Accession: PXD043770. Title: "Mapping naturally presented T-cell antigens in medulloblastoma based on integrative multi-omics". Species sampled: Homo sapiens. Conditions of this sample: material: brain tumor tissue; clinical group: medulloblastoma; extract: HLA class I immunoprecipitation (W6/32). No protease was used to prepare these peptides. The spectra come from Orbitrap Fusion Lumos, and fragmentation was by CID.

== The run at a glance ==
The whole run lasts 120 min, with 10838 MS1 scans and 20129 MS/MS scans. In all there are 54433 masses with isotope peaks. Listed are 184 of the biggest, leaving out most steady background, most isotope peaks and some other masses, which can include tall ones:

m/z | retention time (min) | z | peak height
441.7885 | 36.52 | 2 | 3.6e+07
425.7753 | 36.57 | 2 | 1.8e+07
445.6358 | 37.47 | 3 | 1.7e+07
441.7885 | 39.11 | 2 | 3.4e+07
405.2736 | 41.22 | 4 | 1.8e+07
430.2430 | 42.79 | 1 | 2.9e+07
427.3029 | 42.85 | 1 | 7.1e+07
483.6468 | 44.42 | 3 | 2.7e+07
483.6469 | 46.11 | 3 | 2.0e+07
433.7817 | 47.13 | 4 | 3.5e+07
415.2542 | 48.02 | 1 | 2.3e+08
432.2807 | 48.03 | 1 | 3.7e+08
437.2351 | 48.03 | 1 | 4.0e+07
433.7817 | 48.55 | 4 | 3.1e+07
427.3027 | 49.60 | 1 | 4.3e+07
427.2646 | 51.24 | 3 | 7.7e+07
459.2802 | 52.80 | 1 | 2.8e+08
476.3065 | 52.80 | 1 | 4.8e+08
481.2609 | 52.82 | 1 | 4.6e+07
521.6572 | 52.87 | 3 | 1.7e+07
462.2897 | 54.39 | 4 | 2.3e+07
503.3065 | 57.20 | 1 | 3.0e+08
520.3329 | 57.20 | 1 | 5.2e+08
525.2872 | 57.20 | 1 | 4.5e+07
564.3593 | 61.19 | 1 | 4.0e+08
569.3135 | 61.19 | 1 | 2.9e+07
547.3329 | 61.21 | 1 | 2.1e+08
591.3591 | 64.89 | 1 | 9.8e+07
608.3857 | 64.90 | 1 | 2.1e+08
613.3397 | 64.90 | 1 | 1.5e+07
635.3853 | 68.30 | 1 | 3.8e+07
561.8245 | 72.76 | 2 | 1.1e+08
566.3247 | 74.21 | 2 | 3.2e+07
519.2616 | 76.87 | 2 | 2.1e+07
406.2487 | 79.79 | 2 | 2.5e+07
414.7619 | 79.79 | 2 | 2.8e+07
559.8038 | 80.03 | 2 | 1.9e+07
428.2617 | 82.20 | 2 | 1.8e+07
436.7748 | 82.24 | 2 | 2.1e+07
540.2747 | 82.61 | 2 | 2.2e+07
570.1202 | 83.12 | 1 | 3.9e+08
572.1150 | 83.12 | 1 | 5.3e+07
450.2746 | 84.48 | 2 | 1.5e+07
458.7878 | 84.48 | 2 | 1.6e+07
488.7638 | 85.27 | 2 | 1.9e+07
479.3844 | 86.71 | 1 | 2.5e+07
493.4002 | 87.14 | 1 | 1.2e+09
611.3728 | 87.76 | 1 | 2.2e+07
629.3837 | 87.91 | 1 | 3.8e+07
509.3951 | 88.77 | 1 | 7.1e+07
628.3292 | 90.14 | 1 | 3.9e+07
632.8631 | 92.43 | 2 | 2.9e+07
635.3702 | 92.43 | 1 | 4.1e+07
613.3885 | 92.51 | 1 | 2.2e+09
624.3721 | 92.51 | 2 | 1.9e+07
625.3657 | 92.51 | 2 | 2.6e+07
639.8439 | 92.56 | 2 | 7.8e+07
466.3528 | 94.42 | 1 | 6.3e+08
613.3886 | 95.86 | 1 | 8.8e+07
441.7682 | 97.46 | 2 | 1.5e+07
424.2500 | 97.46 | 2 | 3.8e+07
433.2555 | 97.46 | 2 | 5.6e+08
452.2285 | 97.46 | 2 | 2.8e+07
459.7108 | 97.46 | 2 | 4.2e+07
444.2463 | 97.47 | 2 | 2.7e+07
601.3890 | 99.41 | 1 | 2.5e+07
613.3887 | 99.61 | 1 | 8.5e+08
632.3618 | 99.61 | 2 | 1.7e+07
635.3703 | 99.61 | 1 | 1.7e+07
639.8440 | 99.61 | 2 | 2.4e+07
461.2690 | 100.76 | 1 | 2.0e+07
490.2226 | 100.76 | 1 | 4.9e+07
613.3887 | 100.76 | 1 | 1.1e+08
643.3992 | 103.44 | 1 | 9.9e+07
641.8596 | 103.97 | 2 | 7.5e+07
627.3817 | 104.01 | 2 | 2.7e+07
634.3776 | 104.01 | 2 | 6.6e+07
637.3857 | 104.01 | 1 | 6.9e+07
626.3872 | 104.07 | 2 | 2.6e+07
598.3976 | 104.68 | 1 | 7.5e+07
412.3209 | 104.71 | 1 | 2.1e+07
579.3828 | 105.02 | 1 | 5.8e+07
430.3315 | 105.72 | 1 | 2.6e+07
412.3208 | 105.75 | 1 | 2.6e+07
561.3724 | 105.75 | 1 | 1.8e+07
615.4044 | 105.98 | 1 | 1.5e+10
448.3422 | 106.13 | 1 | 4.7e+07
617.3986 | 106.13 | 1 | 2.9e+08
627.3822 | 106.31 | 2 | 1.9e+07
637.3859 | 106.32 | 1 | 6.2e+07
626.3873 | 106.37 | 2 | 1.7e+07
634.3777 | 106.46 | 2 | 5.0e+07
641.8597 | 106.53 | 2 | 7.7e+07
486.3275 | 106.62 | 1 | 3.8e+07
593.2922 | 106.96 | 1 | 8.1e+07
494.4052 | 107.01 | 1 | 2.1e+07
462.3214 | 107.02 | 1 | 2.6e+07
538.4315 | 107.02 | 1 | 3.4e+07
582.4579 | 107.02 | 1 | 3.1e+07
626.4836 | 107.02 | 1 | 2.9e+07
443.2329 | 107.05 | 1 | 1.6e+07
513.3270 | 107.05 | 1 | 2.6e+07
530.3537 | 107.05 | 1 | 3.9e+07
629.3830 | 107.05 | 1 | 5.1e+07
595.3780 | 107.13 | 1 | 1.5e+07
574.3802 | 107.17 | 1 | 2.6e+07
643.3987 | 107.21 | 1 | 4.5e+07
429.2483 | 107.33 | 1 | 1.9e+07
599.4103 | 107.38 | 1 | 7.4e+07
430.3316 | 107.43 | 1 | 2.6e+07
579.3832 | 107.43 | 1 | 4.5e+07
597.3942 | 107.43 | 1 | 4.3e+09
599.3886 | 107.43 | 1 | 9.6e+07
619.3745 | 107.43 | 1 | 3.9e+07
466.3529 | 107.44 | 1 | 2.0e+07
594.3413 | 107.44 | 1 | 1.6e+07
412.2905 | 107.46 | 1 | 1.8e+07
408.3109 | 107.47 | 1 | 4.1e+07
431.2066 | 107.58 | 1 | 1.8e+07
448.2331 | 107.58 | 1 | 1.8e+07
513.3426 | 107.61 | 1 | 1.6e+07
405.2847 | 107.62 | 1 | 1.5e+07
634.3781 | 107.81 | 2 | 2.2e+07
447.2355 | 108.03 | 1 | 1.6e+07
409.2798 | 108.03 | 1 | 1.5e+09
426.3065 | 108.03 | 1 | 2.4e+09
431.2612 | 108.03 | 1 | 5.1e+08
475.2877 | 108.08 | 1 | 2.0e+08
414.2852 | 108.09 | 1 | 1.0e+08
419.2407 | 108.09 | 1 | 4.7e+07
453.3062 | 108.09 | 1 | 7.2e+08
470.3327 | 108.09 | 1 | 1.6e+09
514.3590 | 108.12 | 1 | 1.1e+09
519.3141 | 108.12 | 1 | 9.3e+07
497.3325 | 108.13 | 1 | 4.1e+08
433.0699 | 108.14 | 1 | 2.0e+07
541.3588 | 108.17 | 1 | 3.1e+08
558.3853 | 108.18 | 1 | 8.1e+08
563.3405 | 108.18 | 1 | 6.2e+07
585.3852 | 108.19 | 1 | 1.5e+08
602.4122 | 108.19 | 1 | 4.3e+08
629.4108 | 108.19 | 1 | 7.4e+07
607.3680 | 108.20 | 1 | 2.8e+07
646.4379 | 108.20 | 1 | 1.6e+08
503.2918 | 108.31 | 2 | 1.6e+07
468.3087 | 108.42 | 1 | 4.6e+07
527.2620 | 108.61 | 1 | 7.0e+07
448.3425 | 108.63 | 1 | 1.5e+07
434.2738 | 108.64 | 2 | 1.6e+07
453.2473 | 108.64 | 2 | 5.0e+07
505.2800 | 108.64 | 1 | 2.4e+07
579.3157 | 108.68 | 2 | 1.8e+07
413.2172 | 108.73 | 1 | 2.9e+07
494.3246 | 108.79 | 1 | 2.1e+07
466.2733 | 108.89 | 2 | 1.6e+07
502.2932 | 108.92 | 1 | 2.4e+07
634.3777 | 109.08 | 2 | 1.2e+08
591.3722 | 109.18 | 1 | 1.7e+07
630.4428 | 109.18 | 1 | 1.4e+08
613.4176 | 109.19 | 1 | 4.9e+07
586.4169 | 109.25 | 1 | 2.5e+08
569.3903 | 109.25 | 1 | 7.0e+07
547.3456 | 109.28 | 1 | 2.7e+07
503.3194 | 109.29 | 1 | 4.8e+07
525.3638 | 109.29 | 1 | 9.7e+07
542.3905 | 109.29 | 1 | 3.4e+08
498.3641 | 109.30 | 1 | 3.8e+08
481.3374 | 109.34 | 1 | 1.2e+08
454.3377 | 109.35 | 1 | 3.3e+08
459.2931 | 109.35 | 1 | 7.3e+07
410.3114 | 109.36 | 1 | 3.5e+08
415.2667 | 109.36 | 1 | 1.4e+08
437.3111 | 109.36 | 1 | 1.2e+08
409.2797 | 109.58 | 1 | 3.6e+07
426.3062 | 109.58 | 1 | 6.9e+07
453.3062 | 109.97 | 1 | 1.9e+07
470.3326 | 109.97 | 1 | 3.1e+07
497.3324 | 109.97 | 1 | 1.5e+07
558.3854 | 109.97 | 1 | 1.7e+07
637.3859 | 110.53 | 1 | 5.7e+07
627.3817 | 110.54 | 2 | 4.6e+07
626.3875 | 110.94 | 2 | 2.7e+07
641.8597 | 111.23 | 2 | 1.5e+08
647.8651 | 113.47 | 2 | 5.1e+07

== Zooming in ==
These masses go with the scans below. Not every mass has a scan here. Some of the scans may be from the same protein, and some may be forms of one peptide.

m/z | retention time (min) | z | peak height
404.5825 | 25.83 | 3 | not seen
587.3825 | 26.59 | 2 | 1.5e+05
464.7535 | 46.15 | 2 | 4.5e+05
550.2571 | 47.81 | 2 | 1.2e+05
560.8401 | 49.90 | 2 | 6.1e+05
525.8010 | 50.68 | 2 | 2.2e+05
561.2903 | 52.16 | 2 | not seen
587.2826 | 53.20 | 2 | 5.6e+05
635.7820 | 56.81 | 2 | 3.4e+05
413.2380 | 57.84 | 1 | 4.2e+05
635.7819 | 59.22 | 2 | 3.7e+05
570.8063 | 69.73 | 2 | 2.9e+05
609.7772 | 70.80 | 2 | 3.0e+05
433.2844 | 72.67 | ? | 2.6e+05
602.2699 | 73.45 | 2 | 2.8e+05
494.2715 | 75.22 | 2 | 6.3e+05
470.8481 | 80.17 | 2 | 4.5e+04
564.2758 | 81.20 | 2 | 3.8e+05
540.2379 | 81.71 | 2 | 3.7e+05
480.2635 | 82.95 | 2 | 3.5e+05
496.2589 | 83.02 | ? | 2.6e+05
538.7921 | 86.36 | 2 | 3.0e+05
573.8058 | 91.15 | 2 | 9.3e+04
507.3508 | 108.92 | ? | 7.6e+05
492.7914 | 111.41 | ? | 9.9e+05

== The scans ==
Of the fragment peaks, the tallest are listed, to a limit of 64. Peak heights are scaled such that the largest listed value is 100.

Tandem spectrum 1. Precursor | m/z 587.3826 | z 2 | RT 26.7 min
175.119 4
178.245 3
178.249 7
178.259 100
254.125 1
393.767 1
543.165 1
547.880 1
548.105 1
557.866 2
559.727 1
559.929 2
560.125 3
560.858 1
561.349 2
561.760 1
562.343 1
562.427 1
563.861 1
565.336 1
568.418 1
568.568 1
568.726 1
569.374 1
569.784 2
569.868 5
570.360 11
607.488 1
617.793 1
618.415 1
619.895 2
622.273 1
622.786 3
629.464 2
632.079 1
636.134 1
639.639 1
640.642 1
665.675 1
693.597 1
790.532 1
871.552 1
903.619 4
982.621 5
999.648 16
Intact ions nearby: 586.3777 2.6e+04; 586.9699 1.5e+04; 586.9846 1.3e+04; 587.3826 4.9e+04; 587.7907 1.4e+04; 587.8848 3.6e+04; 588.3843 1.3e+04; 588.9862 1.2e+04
ID: NRIKFVIKR (0.99)
Peak identities: 175.119 y1, 254.125 b2-NH3, 790.532 y6, 871.552 b7, 903.619 y7, 982.621 b8-NH3, 999.648 b8

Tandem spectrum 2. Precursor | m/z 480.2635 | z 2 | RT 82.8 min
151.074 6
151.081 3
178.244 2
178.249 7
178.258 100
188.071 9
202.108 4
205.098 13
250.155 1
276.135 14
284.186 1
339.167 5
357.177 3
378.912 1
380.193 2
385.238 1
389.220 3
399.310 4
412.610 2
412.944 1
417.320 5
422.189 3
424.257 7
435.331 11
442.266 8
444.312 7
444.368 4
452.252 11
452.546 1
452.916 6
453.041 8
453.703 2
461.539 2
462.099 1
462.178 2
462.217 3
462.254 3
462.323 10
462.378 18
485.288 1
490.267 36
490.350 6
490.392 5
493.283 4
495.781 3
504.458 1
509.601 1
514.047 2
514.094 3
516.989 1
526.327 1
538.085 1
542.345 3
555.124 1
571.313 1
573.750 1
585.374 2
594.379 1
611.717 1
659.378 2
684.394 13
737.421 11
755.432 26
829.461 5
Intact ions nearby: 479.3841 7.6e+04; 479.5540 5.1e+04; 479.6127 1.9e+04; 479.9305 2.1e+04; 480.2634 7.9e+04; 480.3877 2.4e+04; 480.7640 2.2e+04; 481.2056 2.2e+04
ID: EIGGITIAW (0.99)
Peak identities: 205.098 y1, 276.135 y2, 339.167 b4-H2O, 357.177 b4, 389.220 y3, 452.252 b5-H2O, 490.267 y4, 571.313 b6, 684.394 b7, 737.421 b8-H2O, 755.432 b8

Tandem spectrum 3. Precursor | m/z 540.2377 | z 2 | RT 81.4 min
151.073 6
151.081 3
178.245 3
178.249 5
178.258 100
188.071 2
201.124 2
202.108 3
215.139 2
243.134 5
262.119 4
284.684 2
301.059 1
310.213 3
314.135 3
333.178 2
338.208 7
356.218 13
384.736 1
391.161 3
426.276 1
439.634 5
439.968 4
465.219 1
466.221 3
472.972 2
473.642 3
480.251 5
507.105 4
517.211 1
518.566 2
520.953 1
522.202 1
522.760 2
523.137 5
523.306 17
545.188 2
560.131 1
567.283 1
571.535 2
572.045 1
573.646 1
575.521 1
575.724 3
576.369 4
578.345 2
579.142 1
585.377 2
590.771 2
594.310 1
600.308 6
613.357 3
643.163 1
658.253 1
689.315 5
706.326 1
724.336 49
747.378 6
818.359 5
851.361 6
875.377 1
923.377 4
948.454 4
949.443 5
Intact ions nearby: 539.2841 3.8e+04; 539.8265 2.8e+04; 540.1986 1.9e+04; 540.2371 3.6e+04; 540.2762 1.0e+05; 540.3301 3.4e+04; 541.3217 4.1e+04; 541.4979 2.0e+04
ID: DIPTDFEGW (0.90)
Peak identities: 201.124 a2, 262.119 y2, 391.161 y3, 689.315 b6, 818.359 b7, 851.361 y7, 875.377 b8
Looks chimeric with: EIIPM[Oxidation]FSNL, 2+, precursor 540.28. Ions: 243.134 b2, 333.178 y3, 356.218 b3, 600.308 b5, 724.336 y6, 747.378 b6, 948.454 b8

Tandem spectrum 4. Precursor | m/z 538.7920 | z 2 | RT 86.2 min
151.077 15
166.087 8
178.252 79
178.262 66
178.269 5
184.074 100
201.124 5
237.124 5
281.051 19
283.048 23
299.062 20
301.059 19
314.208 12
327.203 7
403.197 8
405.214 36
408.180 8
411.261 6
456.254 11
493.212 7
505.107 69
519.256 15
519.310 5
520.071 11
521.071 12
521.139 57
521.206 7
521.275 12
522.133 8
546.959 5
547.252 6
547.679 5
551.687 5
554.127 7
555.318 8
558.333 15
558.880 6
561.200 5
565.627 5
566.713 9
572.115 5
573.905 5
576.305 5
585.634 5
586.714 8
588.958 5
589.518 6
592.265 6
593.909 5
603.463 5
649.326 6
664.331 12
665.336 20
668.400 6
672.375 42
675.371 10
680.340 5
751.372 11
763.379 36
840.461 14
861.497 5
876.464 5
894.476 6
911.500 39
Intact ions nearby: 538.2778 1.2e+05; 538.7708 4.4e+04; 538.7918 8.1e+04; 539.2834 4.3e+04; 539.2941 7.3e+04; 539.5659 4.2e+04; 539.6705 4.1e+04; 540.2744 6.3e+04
ID: TVLPFNPAAF (0.99)
Peak identities: 166.087 y1, 201.124 b2, 237.124 y2, 314.208 b3, 405.214 y4, 411.261 b4, 519.256 y5, 558.333 b5, 672.375 b6, 763.379 y7, 840.461 b8, 876.464 y8, 894.476 b9-NH3, 911.500 b9

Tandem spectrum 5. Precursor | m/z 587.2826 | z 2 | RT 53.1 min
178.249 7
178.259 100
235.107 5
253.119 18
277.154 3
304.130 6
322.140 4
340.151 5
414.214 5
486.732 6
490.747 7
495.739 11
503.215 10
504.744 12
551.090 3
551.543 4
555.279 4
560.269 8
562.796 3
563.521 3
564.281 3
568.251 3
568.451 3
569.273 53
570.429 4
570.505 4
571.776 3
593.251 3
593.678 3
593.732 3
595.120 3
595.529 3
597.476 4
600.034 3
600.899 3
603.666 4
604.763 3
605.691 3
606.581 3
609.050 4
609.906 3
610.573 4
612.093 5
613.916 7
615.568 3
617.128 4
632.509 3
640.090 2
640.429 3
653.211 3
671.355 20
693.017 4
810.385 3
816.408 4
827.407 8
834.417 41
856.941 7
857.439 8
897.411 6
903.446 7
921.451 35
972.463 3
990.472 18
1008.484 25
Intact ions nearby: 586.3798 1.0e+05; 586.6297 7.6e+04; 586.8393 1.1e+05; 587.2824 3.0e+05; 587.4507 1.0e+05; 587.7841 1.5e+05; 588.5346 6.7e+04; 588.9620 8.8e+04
ID: YIHSGLYSSF (0.99)
Peak identities: 235.107 y2-H2O, 253.119 y2, 277.154 b2, 322.140 y3-H2O, 340.151 y3, 414.214 b3, 495.739 b9-H2O++, 503.215 y4, 504.744 b9++, 671.355 b6, 816.408 b7-H2O, 834.417 b7, 897.411 y8, 903.446 b8-H2O, 921.451 b8, 990.472 b9-H2O, 1008.484 b9

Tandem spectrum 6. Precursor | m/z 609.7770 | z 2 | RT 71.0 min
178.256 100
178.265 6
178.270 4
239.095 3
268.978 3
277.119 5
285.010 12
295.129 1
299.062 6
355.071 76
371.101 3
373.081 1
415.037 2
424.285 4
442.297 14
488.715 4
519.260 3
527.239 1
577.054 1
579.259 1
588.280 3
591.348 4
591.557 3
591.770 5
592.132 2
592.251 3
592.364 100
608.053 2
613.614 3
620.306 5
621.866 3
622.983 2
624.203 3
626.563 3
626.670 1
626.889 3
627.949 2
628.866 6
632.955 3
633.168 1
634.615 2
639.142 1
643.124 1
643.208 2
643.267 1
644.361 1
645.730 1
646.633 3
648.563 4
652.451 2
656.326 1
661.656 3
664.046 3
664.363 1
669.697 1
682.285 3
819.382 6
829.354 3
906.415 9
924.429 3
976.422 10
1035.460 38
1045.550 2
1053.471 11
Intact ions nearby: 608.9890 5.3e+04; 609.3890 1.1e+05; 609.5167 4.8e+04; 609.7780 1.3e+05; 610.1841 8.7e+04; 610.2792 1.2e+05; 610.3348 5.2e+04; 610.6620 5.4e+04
ID: EIFFHYSEF (0.99)
Peak identities: 277.119 y2-H2O, 295.129 y2, 488.715 y7++, 519.260 b4-H2O, 527.239 b8++, 656.326 b5-H2O, 682.285 y5, 819.382 b6-H2O, 829.354 y6, 906.415 b7-H2O, 924.429 b7, 976.422 y7, 1035.460 b8-H2O, 1053.471 b8

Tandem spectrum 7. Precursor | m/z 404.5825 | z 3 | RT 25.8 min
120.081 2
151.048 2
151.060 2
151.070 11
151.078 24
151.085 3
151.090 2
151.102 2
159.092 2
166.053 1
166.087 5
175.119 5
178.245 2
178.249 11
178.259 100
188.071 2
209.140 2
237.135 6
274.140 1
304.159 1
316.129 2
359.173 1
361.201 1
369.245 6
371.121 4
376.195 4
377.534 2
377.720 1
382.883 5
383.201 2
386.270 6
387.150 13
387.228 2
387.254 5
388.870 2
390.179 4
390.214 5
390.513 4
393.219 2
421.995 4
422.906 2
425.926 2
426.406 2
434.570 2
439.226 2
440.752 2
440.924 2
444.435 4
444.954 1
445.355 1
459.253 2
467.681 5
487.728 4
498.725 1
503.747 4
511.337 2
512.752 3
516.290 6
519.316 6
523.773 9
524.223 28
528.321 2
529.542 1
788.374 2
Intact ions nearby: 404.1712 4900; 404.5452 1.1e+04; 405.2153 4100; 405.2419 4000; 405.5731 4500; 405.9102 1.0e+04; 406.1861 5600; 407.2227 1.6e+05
ID: not identified

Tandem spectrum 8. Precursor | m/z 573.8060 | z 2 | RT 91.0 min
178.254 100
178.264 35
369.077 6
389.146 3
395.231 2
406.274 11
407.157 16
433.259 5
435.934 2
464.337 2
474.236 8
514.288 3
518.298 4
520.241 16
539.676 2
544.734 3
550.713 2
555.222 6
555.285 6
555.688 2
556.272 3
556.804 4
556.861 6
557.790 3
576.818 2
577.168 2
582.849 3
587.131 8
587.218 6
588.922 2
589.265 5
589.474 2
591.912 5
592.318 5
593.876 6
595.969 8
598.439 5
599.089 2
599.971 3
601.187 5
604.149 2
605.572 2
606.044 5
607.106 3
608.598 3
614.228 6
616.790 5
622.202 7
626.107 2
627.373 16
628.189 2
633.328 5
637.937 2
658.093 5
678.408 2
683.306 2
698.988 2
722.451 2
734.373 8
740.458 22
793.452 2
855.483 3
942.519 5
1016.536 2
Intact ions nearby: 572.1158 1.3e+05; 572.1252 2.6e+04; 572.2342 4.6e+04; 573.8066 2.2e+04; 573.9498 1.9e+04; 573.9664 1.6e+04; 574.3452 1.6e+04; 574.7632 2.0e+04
ID: EVALTLIDSW (0.99)
Peak identities: 389.146 y3-H2O, 395.231 b4-H2O, 407.157 y3, 514.288 b5, 520.241 y4, 627.373 b6, 633.328 y5, 722.451 b7-H2O, 734.373 y6, 740.458 b7, 855.483 b8, 942.519 b9

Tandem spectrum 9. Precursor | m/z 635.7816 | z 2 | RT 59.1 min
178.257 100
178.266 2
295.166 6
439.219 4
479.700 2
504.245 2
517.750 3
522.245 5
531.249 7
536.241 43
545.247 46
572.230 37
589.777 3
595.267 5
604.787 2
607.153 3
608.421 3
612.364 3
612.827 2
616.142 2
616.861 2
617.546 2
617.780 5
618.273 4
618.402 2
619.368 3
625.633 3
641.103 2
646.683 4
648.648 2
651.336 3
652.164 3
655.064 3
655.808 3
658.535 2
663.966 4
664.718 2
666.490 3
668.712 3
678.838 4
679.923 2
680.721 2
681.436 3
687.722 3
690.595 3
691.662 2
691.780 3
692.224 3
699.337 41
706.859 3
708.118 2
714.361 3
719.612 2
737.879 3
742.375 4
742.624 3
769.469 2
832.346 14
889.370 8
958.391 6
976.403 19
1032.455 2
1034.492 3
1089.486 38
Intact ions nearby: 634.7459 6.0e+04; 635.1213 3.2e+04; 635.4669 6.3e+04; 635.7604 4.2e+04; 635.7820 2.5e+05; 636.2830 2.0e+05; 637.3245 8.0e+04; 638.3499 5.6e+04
ID: THWM[Oxidation]PYGSLY (0.98)
Peak identities: 295.166 y2, 439.219 y4, 479.700 b8-H2O++, 536.241 b9-H2O++, 545.247 b9++, 572.230 b4, 699.337 y6, 832.346 b6, 889.370 b7, 958.391 b8-H2O, 976.403 b8, 1032.455 y8, 1089.486 b9

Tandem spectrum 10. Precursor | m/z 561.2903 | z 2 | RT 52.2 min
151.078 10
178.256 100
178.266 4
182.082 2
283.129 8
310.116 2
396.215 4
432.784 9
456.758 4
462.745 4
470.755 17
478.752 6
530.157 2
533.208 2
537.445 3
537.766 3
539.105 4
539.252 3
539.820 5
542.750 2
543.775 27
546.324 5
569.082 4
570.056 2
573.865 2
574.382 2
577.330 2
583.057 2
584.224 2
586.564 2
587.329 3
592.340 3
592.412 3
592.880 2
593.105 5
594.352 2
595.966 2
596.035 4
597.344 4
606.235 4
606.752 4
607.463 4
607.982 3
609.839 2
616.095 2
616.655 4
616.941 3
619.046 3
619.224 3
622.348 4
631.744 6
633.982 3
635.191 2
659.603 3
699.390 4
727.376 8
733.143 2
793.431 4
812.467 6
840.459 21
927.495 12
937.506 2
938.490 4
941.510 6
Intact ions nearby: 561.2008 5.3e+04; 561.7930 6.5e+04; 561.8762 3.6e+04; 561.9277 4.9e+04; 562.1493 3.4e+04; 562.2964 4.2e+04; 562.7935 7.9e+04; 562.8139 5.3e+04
ID: GHDITRLFY (0.90)
Peak identities: 182.082 y1, 310.116 b3, 470.755 b8++, 699.390 y5, 793.431 b7, 812.467 y6, 927.495 y7
Looks chimeric with: DVRENIITY, 2+, precursor 561.79. Ions: 283.129 y2, 396.215 y3, 727.376 b6, 840.459 b7, 941.510 b8

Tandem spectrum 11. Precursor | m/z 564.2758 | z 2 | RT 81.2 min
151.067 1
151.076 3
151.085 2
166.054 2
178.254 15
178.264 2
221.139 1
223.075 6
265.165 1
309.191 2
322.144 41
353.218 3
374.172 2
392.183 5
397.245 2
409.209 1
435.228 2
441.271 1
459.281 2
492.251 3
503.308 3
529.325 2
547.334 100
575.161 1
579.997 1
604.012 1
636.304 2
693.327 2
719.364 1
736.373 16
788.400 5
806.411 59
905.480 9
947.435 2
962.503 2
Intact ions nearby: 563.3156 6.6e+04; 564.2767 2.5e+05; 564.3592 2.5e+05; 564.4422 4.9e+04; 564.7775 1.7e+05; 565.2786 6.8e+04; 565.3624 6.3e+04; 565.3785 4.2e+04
ID: EVYPFGIVGM[Oxidation] (0.99)
Peak identities: 166.054 y1, 223.075 y2, 322.144 y3, 374.172 b3-H2O, 392.183 b3, 435.228 y4, 492.251 y5, 636.304 b5, 693.327 b6, 736.373 y7, 788.400 b7-H2O, 806.411 b7, 905.480 b8, 962.503 b9

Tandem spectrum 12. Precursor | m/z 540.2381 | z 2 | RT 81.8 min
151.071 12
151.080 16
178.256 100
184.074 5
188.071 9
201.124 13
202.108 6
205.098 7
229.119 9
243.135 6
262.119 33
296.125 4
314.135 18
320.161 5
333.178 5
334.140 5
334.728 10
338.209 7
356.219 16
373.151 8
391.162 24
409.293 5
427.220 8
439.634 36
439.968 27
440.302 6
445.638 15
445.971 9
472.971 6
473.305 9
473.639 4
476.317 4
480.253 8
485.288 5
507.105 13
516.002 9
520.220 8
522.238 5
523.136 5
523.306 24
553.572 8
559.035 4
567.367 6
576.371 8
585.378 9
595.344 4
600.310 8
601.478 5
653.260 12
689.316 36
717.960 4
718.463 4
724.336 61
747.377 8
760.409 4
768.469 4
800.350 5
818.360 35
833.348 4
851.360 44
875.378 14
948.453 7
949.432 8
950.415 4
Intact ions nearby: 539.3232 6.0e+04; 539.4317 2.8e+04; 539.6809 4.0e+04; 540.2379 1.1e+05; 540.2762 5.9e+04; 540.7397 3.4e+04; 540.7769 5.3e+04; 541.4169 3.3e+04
Same precursor as scan 3 and at about the same time. Recurring here: that scan's b6, b7, b8, y2, y3 and y7.
ID: DIPTDFEGW (0.99)
Peak identities: 201.124 a2, 205.098 y1, 229.119 b2, 262.119 y2, 296.125 internal PTD-H2O, 314.135 internal PTD, 334.140 internal FEG, 373.151 y3-H2O, 391.162 y3, 427.220 b4, 520.220 y4-H2O, 653.260 y5, 689.316 b6, 800.350 b7-H2O, 818.360 b7, 833.348 y7-H2O, 851.360 y7, 875.378 b8
Looks chimeric with: EIIPM[Oxidation]FSNL, 2+, precursor 540.28. Ions: 243.135 b2, 333.178 y3, 356.219 b3, 600.310 b5, 724.336 y6, 747.377 b6, 948.453 b8

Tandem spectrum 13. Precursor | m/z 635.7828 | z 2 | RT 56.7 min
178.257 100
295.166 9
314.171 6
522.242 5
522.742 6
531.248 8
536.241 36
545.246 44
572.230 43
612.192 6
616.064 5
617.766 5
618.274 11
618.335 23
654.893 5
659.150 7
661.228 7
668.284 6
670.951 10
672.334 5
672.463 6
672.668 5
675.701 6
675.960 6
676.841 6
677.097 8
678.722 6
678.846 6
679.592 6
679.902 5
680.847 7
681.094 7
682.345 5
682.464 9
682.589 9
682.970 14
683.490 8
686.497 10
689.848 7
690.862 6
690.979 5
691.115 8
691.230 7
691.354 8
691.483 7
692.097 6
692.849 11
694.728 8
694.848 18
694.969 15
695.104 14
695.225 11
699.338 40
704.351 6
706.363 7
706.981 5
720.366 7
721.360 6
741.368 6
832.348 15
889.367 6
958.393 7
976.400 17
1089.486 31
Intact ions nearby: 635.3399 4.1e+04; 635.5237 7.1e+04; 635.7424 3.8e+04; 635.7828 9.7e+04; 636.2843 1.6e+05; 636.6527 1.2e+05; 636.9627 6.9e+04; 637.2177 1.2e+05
The same precursor as scan 9, but 2 min earlier. The peaks in common include that scan's b4, b6, b7, b8, b9, b9++, y2 and y6.
ID: THWM[Oxidation]PYGSLY (0.98)
Peak identities: 295.166 y2, 536.241 b9-H2O++, 545.246 b9++, 572.230 b4, 699.338 y6, 832.348 b6, 889.367 b7, 958.393 b8-H2O, 976.400 b8, 1089.486 b9

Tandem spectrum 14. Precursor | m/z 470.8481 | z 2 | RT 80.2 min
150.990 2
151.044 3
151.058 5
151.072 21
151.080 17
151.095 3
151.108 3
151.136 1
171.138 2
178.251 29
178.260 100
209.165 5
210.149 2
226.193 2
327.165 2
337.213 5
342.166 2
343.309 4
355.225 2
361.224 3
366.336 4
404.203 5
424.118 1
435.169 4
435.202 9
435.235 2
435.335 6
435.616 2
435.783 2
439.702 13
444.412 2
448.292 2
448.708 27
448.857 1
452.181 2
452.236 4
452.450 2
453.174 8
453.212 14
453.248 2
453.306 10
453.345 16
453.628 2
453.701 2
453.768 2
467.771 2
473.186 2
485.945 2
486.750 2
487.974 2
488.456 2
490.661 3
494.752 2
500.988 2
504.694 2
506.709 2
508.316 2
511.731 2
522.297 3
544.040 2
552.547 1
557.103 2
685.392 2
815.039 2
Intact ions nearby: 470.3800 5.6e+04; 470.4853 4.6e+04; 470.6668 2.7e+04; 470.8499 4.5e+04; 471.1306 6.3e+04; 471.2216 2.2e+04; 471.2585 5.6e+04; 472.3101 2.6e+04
ID: unassigned

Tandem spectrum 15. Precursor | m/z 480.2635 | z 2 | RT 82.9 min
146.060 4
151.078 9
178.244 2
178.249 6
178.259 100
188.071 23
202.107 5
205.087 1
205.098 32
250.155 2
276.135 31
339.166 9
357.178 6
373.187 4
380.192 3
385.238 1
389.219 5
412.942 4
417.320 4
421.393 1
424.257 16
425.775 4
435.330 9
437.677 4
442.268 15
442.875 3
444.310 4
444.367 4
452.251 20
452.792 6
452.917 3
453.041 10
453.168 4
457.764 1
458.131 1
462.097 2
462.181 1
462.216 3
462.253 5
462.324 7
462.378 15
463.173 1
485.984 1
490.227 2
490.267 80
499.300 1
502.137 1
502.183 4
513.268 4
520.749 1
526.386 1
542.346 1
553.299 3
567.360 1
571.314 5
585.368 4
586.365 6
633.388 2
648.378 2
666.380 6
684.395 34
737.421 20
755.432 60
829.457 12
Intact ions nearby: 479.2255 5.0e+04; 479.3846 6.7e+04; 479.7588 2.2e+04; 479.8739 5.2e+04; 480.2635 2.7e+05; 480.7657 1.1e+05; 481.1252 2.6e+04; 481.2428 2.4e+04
The same precursor as scan 2 and at about the same time. The peaks in common include that scan's b4, b6, b7, b8, y1, y2, y3 and y4.
ID: EIGGITIAW (0.99)
Peak identities: 205.098 y1, 276.135 y2, 339.166 b4-H2O, 357.178 b4, 389.219 y3, 452.251 b5-H2O, 490.267 y4, 553.299 b6-H2O, 571.314 b6, 666.380 b7-H2O, 684.395 b7, 737.421 b8-H2O, 755.432 b8

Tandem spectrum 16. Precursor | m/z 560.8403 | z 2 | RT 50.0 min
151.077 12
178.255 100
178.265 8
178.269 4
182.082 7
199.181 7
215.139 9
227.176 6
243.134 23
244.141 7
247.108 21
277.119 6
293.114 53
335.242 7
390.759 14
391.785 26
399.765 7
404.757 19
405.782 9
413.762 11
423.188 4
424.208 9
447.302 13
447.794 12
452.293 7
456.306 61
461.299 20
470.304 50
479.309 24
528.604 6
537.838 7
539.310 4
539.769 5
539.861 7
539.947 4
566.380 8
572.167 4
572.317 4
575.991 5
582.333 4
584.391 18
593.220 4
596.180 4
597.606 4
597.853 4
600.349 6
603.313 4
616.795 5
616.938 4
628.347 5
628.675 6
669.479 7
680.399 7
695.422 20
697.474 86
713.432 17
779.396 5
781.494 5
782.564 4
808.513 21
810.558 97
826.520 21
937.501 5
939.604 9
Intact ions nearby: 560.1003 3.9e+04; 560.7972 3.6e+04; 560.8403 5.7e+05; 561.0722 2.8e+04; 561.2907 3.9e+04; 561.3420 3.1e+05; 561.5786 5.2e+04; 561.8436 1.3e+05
ID: SRVKLILEY (0.99)
Peak identities: 182.082 y1, 244.141 b2, 293.114 y2-H2O, 405.782 b7++, 424.208 y3, 461.299 b8-H2O++, 470.304 b8++, 566.380 b5-H2O, 584.391 b5, 669.479 a6, 697.474 b6, 782.564 a7, 810.558 b7, 939.604 b8

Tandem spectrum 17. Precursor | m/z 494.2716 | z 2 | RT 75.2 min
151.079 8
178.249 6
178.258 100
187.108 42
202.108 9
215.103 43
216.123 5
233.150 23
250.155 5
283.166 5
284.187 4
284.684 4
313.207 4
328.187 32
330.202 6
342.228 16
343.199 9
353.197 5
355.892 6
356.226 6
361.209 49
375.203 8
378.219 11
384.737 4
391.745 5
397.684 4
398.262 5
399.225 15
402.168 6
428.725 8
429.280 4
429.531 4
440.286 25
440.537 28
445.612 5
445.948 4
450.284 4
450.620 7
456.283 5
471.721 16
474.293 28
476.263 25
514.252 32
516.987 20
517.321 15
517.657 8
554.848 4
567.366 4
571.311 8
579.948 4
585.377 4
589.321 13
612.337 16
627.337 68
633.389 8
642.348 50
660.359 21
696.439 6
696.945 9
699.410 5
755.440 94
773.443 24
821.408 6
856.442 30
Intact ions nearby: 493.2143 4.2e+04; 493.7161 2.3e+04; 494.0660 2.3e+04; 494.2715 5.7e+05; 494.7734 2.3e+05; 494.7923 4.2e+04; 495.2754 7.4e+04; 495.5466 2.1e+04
ID: DVIADIQTI (0.99)
Peak identities: 187.108 a2, 215.103 b2, 233.150 y2, 328.187 b3, 343.199 y3-H2O, 361.209 y3, 399.225 b4, 456.283 y4-H2O, 474.293 y4, 514.252 b5, 571.311 y5-H2O, 589.321 y5, 627.337 b6, 642.348 y6-H2O, 660.359 y6, 773.443 y7, 856.442 b8

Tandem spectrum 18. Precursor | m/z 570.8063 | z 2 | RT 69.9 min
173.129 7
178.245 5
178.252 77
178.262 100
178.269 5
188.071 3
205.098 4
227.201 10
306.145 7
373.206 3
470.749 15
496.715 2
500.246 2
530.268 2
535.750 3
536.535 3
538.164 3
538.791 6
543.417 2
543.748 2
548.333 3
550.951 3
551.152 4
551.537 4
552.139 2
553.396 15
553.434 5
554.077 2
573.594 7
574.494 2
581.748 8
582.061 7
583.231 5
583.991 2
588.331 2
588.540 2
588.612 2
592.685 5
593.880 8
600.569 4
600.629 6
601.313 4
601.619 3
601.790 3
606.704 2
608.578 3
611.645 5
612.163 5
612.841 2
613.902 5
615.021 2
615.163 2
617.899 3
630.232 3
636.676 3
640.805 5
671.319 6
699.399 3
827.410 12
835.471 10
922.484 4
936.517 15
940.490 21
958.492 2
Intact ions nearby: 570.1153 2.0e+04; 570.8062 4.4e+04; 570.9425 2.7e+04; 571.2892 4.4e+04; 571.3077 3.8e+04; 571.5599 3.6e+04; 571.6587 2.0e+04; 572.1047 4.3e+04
ID: SIIGVHLDTW (0.99)
Peak identities: 173.129 a2, 205.098 y1, 306.145 y2, 470.749 y8++, 671.319 y5, 827.410 y7, 835.471 b8, 922.484 y8-H2O, 936.517 b9, 940.490 y8

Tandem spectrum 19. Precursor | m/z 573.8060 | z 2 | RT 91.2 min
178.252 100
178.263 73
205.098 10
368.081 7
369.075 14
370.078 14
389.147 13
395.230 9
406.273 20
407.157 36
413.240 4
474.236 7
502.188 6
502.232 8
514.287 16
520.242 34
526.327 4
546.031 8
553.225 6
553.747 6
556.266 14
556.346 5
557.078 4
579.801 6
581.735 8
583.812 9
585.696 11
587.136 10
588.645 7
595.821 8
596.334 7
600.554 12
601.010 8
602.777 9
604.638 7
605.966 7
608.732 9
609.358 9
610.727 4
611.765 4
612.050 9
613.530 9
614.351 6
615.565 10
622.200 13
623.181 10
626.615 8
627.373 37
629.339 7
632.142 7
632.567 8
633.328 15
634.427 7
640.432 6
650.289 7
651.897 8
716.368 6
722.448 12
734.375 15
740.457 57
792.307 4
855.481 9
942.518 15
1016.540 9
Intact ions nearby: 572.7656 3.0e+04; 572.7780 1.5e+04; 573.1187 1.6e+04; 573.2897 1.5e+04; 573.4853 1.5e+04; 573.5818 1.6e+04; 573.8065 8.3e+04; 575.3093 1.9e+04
Same precursor as scan 8 and at about the same time. Shared peaks include that scan's b6, b7, b8, b9, y3, y4, y5 and y6.
ID: EVALTLIDSW (0.99)
Peak identities: 205.098 y1, 389.147 y3-H2O, 395.230 b4-H2O, 407.157 y3, 413.240 b4, 502.232 y4-H2O, 514.287 b5, 520.242 y4, 609.358 b6-H2O, 627.373 b6, 633.328 y5, 716.368 y6-H2O, 722.448 b7-H2O, 734.375 y6, 740.457 b7, 855.481 b8, 942.518 b9

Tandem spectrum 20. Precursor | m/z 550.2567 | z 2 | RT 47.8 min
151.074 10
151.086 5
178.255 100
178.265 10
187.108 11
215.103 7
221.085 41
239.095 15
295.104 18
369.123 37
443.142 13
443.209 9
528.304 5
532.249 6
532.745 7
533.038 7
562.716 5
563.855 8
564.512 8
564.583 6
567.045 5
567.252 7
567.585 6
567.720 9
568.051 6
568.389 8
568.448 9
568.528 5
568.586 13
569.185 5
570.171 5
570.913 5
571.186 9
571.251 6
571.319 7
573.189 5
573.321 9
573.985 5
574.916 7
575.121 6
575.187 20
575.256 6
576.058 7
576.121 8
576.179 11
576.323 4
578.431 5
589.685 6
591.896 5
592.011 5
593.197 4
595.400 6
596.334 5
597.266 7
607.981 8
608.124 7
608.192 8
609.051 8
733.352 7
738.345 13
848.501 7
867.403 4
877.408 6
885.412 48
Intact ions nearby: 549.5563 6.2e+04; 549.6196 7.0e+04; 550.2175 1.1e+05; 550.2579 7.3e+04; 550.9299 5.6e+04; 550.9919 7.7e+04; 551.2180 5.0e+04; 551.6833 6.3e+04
ID: DVFKDQGSGF (0.90)
Peak identities: 187.108 a2, 215.103 b2, 443.209 y8++, 733.352 b6, 738.345 y7, 867.403 y8-H2O, 877.408 b8, 885.412 y8

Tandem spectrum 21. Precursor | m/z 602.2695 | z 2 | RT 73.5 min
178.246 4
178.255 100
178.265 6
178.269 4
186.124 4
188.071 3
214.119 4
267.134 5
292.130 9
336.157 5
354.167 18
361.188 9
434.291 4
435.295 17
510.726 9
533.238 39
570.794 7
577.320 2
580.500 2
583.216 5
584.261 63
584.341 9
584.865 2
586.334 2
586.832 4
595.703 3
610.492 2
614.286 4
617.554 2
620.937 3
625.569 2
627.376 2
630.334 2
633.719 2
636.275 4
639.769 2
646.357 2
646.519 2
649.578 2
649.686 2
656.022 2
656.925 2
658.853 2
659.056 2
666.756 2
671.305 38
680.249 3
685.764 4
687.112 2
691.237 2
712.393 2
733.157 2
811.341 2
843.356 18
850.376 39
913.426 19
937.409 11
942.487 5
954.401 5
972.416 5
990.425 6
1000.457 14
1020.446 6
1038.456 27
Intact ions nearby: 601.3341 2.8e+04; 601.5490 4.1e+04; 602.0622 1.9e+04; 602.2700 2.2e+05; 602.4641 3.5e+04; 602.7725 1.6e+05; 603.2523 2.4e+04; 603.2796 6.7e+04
ID: NVFGDGPYSTF (0.99)
Peak identities: 186.124 a2, 214.119 b2, 267.134 y2, 336.157 y3-H2O, 354.167 y3, 361.188 b3, 533.238 b5, 614.286 y5, 671.305 y6, 843.356 y8, 850.376 b8, 937.409 b9, 972.416 y9-H2O, 990.425 y9, 1020.446 b10-H2O, 1038.456 b10

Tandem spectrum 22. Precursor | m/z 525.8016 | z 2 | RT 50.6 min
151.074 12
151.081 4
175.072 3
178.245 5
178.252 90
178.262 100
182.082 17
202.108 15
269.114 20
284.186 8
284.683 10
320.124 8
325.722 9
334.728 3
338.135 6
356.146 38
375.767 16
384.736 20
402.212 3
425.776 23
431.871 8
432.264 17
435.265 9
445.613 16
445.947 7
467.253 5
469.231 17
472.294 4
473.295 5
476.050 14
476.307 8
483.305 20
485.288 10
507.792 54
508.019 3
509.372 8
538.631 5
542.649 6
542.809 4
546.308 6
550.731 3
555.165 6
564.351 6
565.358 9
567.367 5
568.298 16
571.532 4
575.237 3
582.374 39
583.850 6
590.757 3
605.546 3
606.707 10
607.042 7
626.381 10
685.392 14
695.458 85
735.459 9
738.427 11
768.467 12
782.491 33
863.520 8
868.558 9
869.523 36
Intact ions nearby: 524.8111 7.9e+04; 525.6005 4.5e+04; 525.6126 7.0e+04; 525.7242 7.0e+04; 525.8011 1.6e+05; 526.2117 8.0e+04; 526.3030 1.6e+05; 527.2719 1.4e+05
ID: GRIGVVISSY (0.99)
Peak identities: 182.082 y1, 269.114 y2, 338.135 y3-H2O, 356.146 y3, 435.265 b9++, 469.231 y4, 483.305 b5, 568.298 y5, 582.374 b6, 695.458 b7, 782.491 b8, 869.523 b9

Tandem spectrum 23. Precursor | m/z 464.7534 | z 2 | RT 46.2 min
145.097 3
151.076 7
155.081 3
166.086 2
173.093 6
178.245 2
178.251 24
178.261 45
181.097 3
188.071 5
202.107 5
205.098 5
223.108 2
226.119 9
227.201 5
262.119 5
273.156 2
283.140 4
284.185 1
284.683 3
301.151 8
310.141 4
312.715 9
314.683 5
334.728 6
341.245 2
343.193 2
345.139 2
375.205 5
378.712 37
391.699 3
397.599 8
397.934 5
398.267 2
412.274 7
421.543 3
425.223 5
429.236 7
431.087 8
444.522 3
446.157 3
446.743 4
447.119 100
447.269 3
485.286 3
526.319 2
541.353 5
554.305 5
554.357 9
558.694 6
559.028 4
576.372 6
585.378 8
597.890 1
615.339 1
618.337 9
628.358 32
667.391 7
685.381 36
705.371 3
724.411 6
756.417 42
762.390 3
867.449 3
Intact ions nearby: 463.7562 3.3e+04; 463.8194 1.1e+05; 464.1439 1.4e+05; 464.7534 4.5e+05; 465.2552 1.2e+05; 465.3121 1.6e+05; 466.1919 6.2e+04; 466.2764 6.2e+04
ID: ATAGPRLGW (0.99)
Peak identities: 145.097 a2, 155.081 b2-H2O, 173.093 b2, 205.098 y1, 226.119 b3-H2O, 262.119 y2, 273.156 a4, 283.140 b4-H2O, 301.151 b4, 314.683 y5++, 343.193 y6++, 375.205 y3, 378.712 y7++, 429.236 y8++, 554.305 b6, 628.358 y5, 667.391 b7, 685.381 y6, 724.411 b8, 756.417 y7
Looks chimeric with: GRYGAISGF, 2+, precursor 464.24. Ions: 166.086 y1, 223.108 y2, 310.141 y3, 618.337 b6, 705.371 b7, 762.390 b8

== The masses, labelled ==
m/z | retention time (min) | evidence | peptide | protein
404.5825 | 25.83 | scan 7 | not assigned | -
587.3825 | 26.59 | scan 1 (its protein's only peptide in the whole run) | NRIKFVIKR | GTF2I (rests on one peptide)
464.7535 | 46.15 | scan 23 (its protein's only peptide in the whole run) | ATAGPRLGW | PPFIBP1 (rests on one peptide)
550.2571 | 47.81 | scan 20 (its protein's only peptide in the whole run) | DVFKDQGSGF | HBS1L (rests on one peptide)
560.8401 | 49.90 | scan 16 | SRVKLILEY | COPS6
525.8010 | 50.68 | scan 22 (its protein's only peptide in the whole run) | GRIGVVISSY | TNS3 (rests on one peptide)
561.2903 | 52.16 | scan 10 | GHDITRLFY | POLR2A
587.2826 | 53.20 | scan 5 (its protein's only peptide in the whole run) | YIHSGLYSSF | ELK3 (or a close relative) (rests on one peptide)
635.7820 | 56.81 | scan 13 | THWM[Oxidation]PYGSLY | ILK
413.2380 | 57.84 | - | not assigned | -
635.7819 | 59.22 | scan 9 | THWM[Oxidation]PYGSLY | ILK
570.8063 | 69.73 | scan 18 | SIIGVHLDTW | SPSB3
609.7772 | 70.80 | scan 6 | EIFFHYSEF | CSDE1
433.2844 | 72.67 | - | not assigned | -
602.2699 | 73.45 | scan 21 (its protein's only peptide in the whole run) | NVFGDGPYSTF | ODF2 (rests on one peptide)
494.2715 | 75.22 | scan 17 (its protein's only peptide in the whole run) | DVIADIQTI | PRR14L (rests on one peptide)
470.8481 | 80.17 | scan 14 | not assigned | -
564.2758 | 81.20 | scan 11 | EVYPFGIVGM[Oxidation] | CSDE1
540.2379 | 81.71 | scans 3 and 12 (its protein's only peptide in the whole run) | DIPTDFEGW | DEGS1 (rests on one peptide)
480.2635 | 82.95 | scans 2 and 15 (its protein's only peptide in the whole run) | EIGGITIAW | STAT5A (or a close relative) (rests on one peptide)
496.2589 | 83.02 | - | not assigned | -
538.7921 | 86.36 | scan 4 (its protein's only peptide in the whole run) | TVLPFNPAAF | ECPAS (rests on one peptide)
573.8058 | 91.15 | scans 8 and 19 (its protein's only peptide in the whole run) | EVALTLIDSW | EMC8 (rests on one peptide)
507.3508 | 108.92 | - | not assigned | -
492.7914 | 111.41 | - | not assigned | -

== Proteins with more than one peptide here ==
- Scans 6 and 11: 2 peptides of Cold shock domain-containing protein E1 (CSDE1, O75534). These scans cover residues 208-216 and 630-639 of its 798 residues.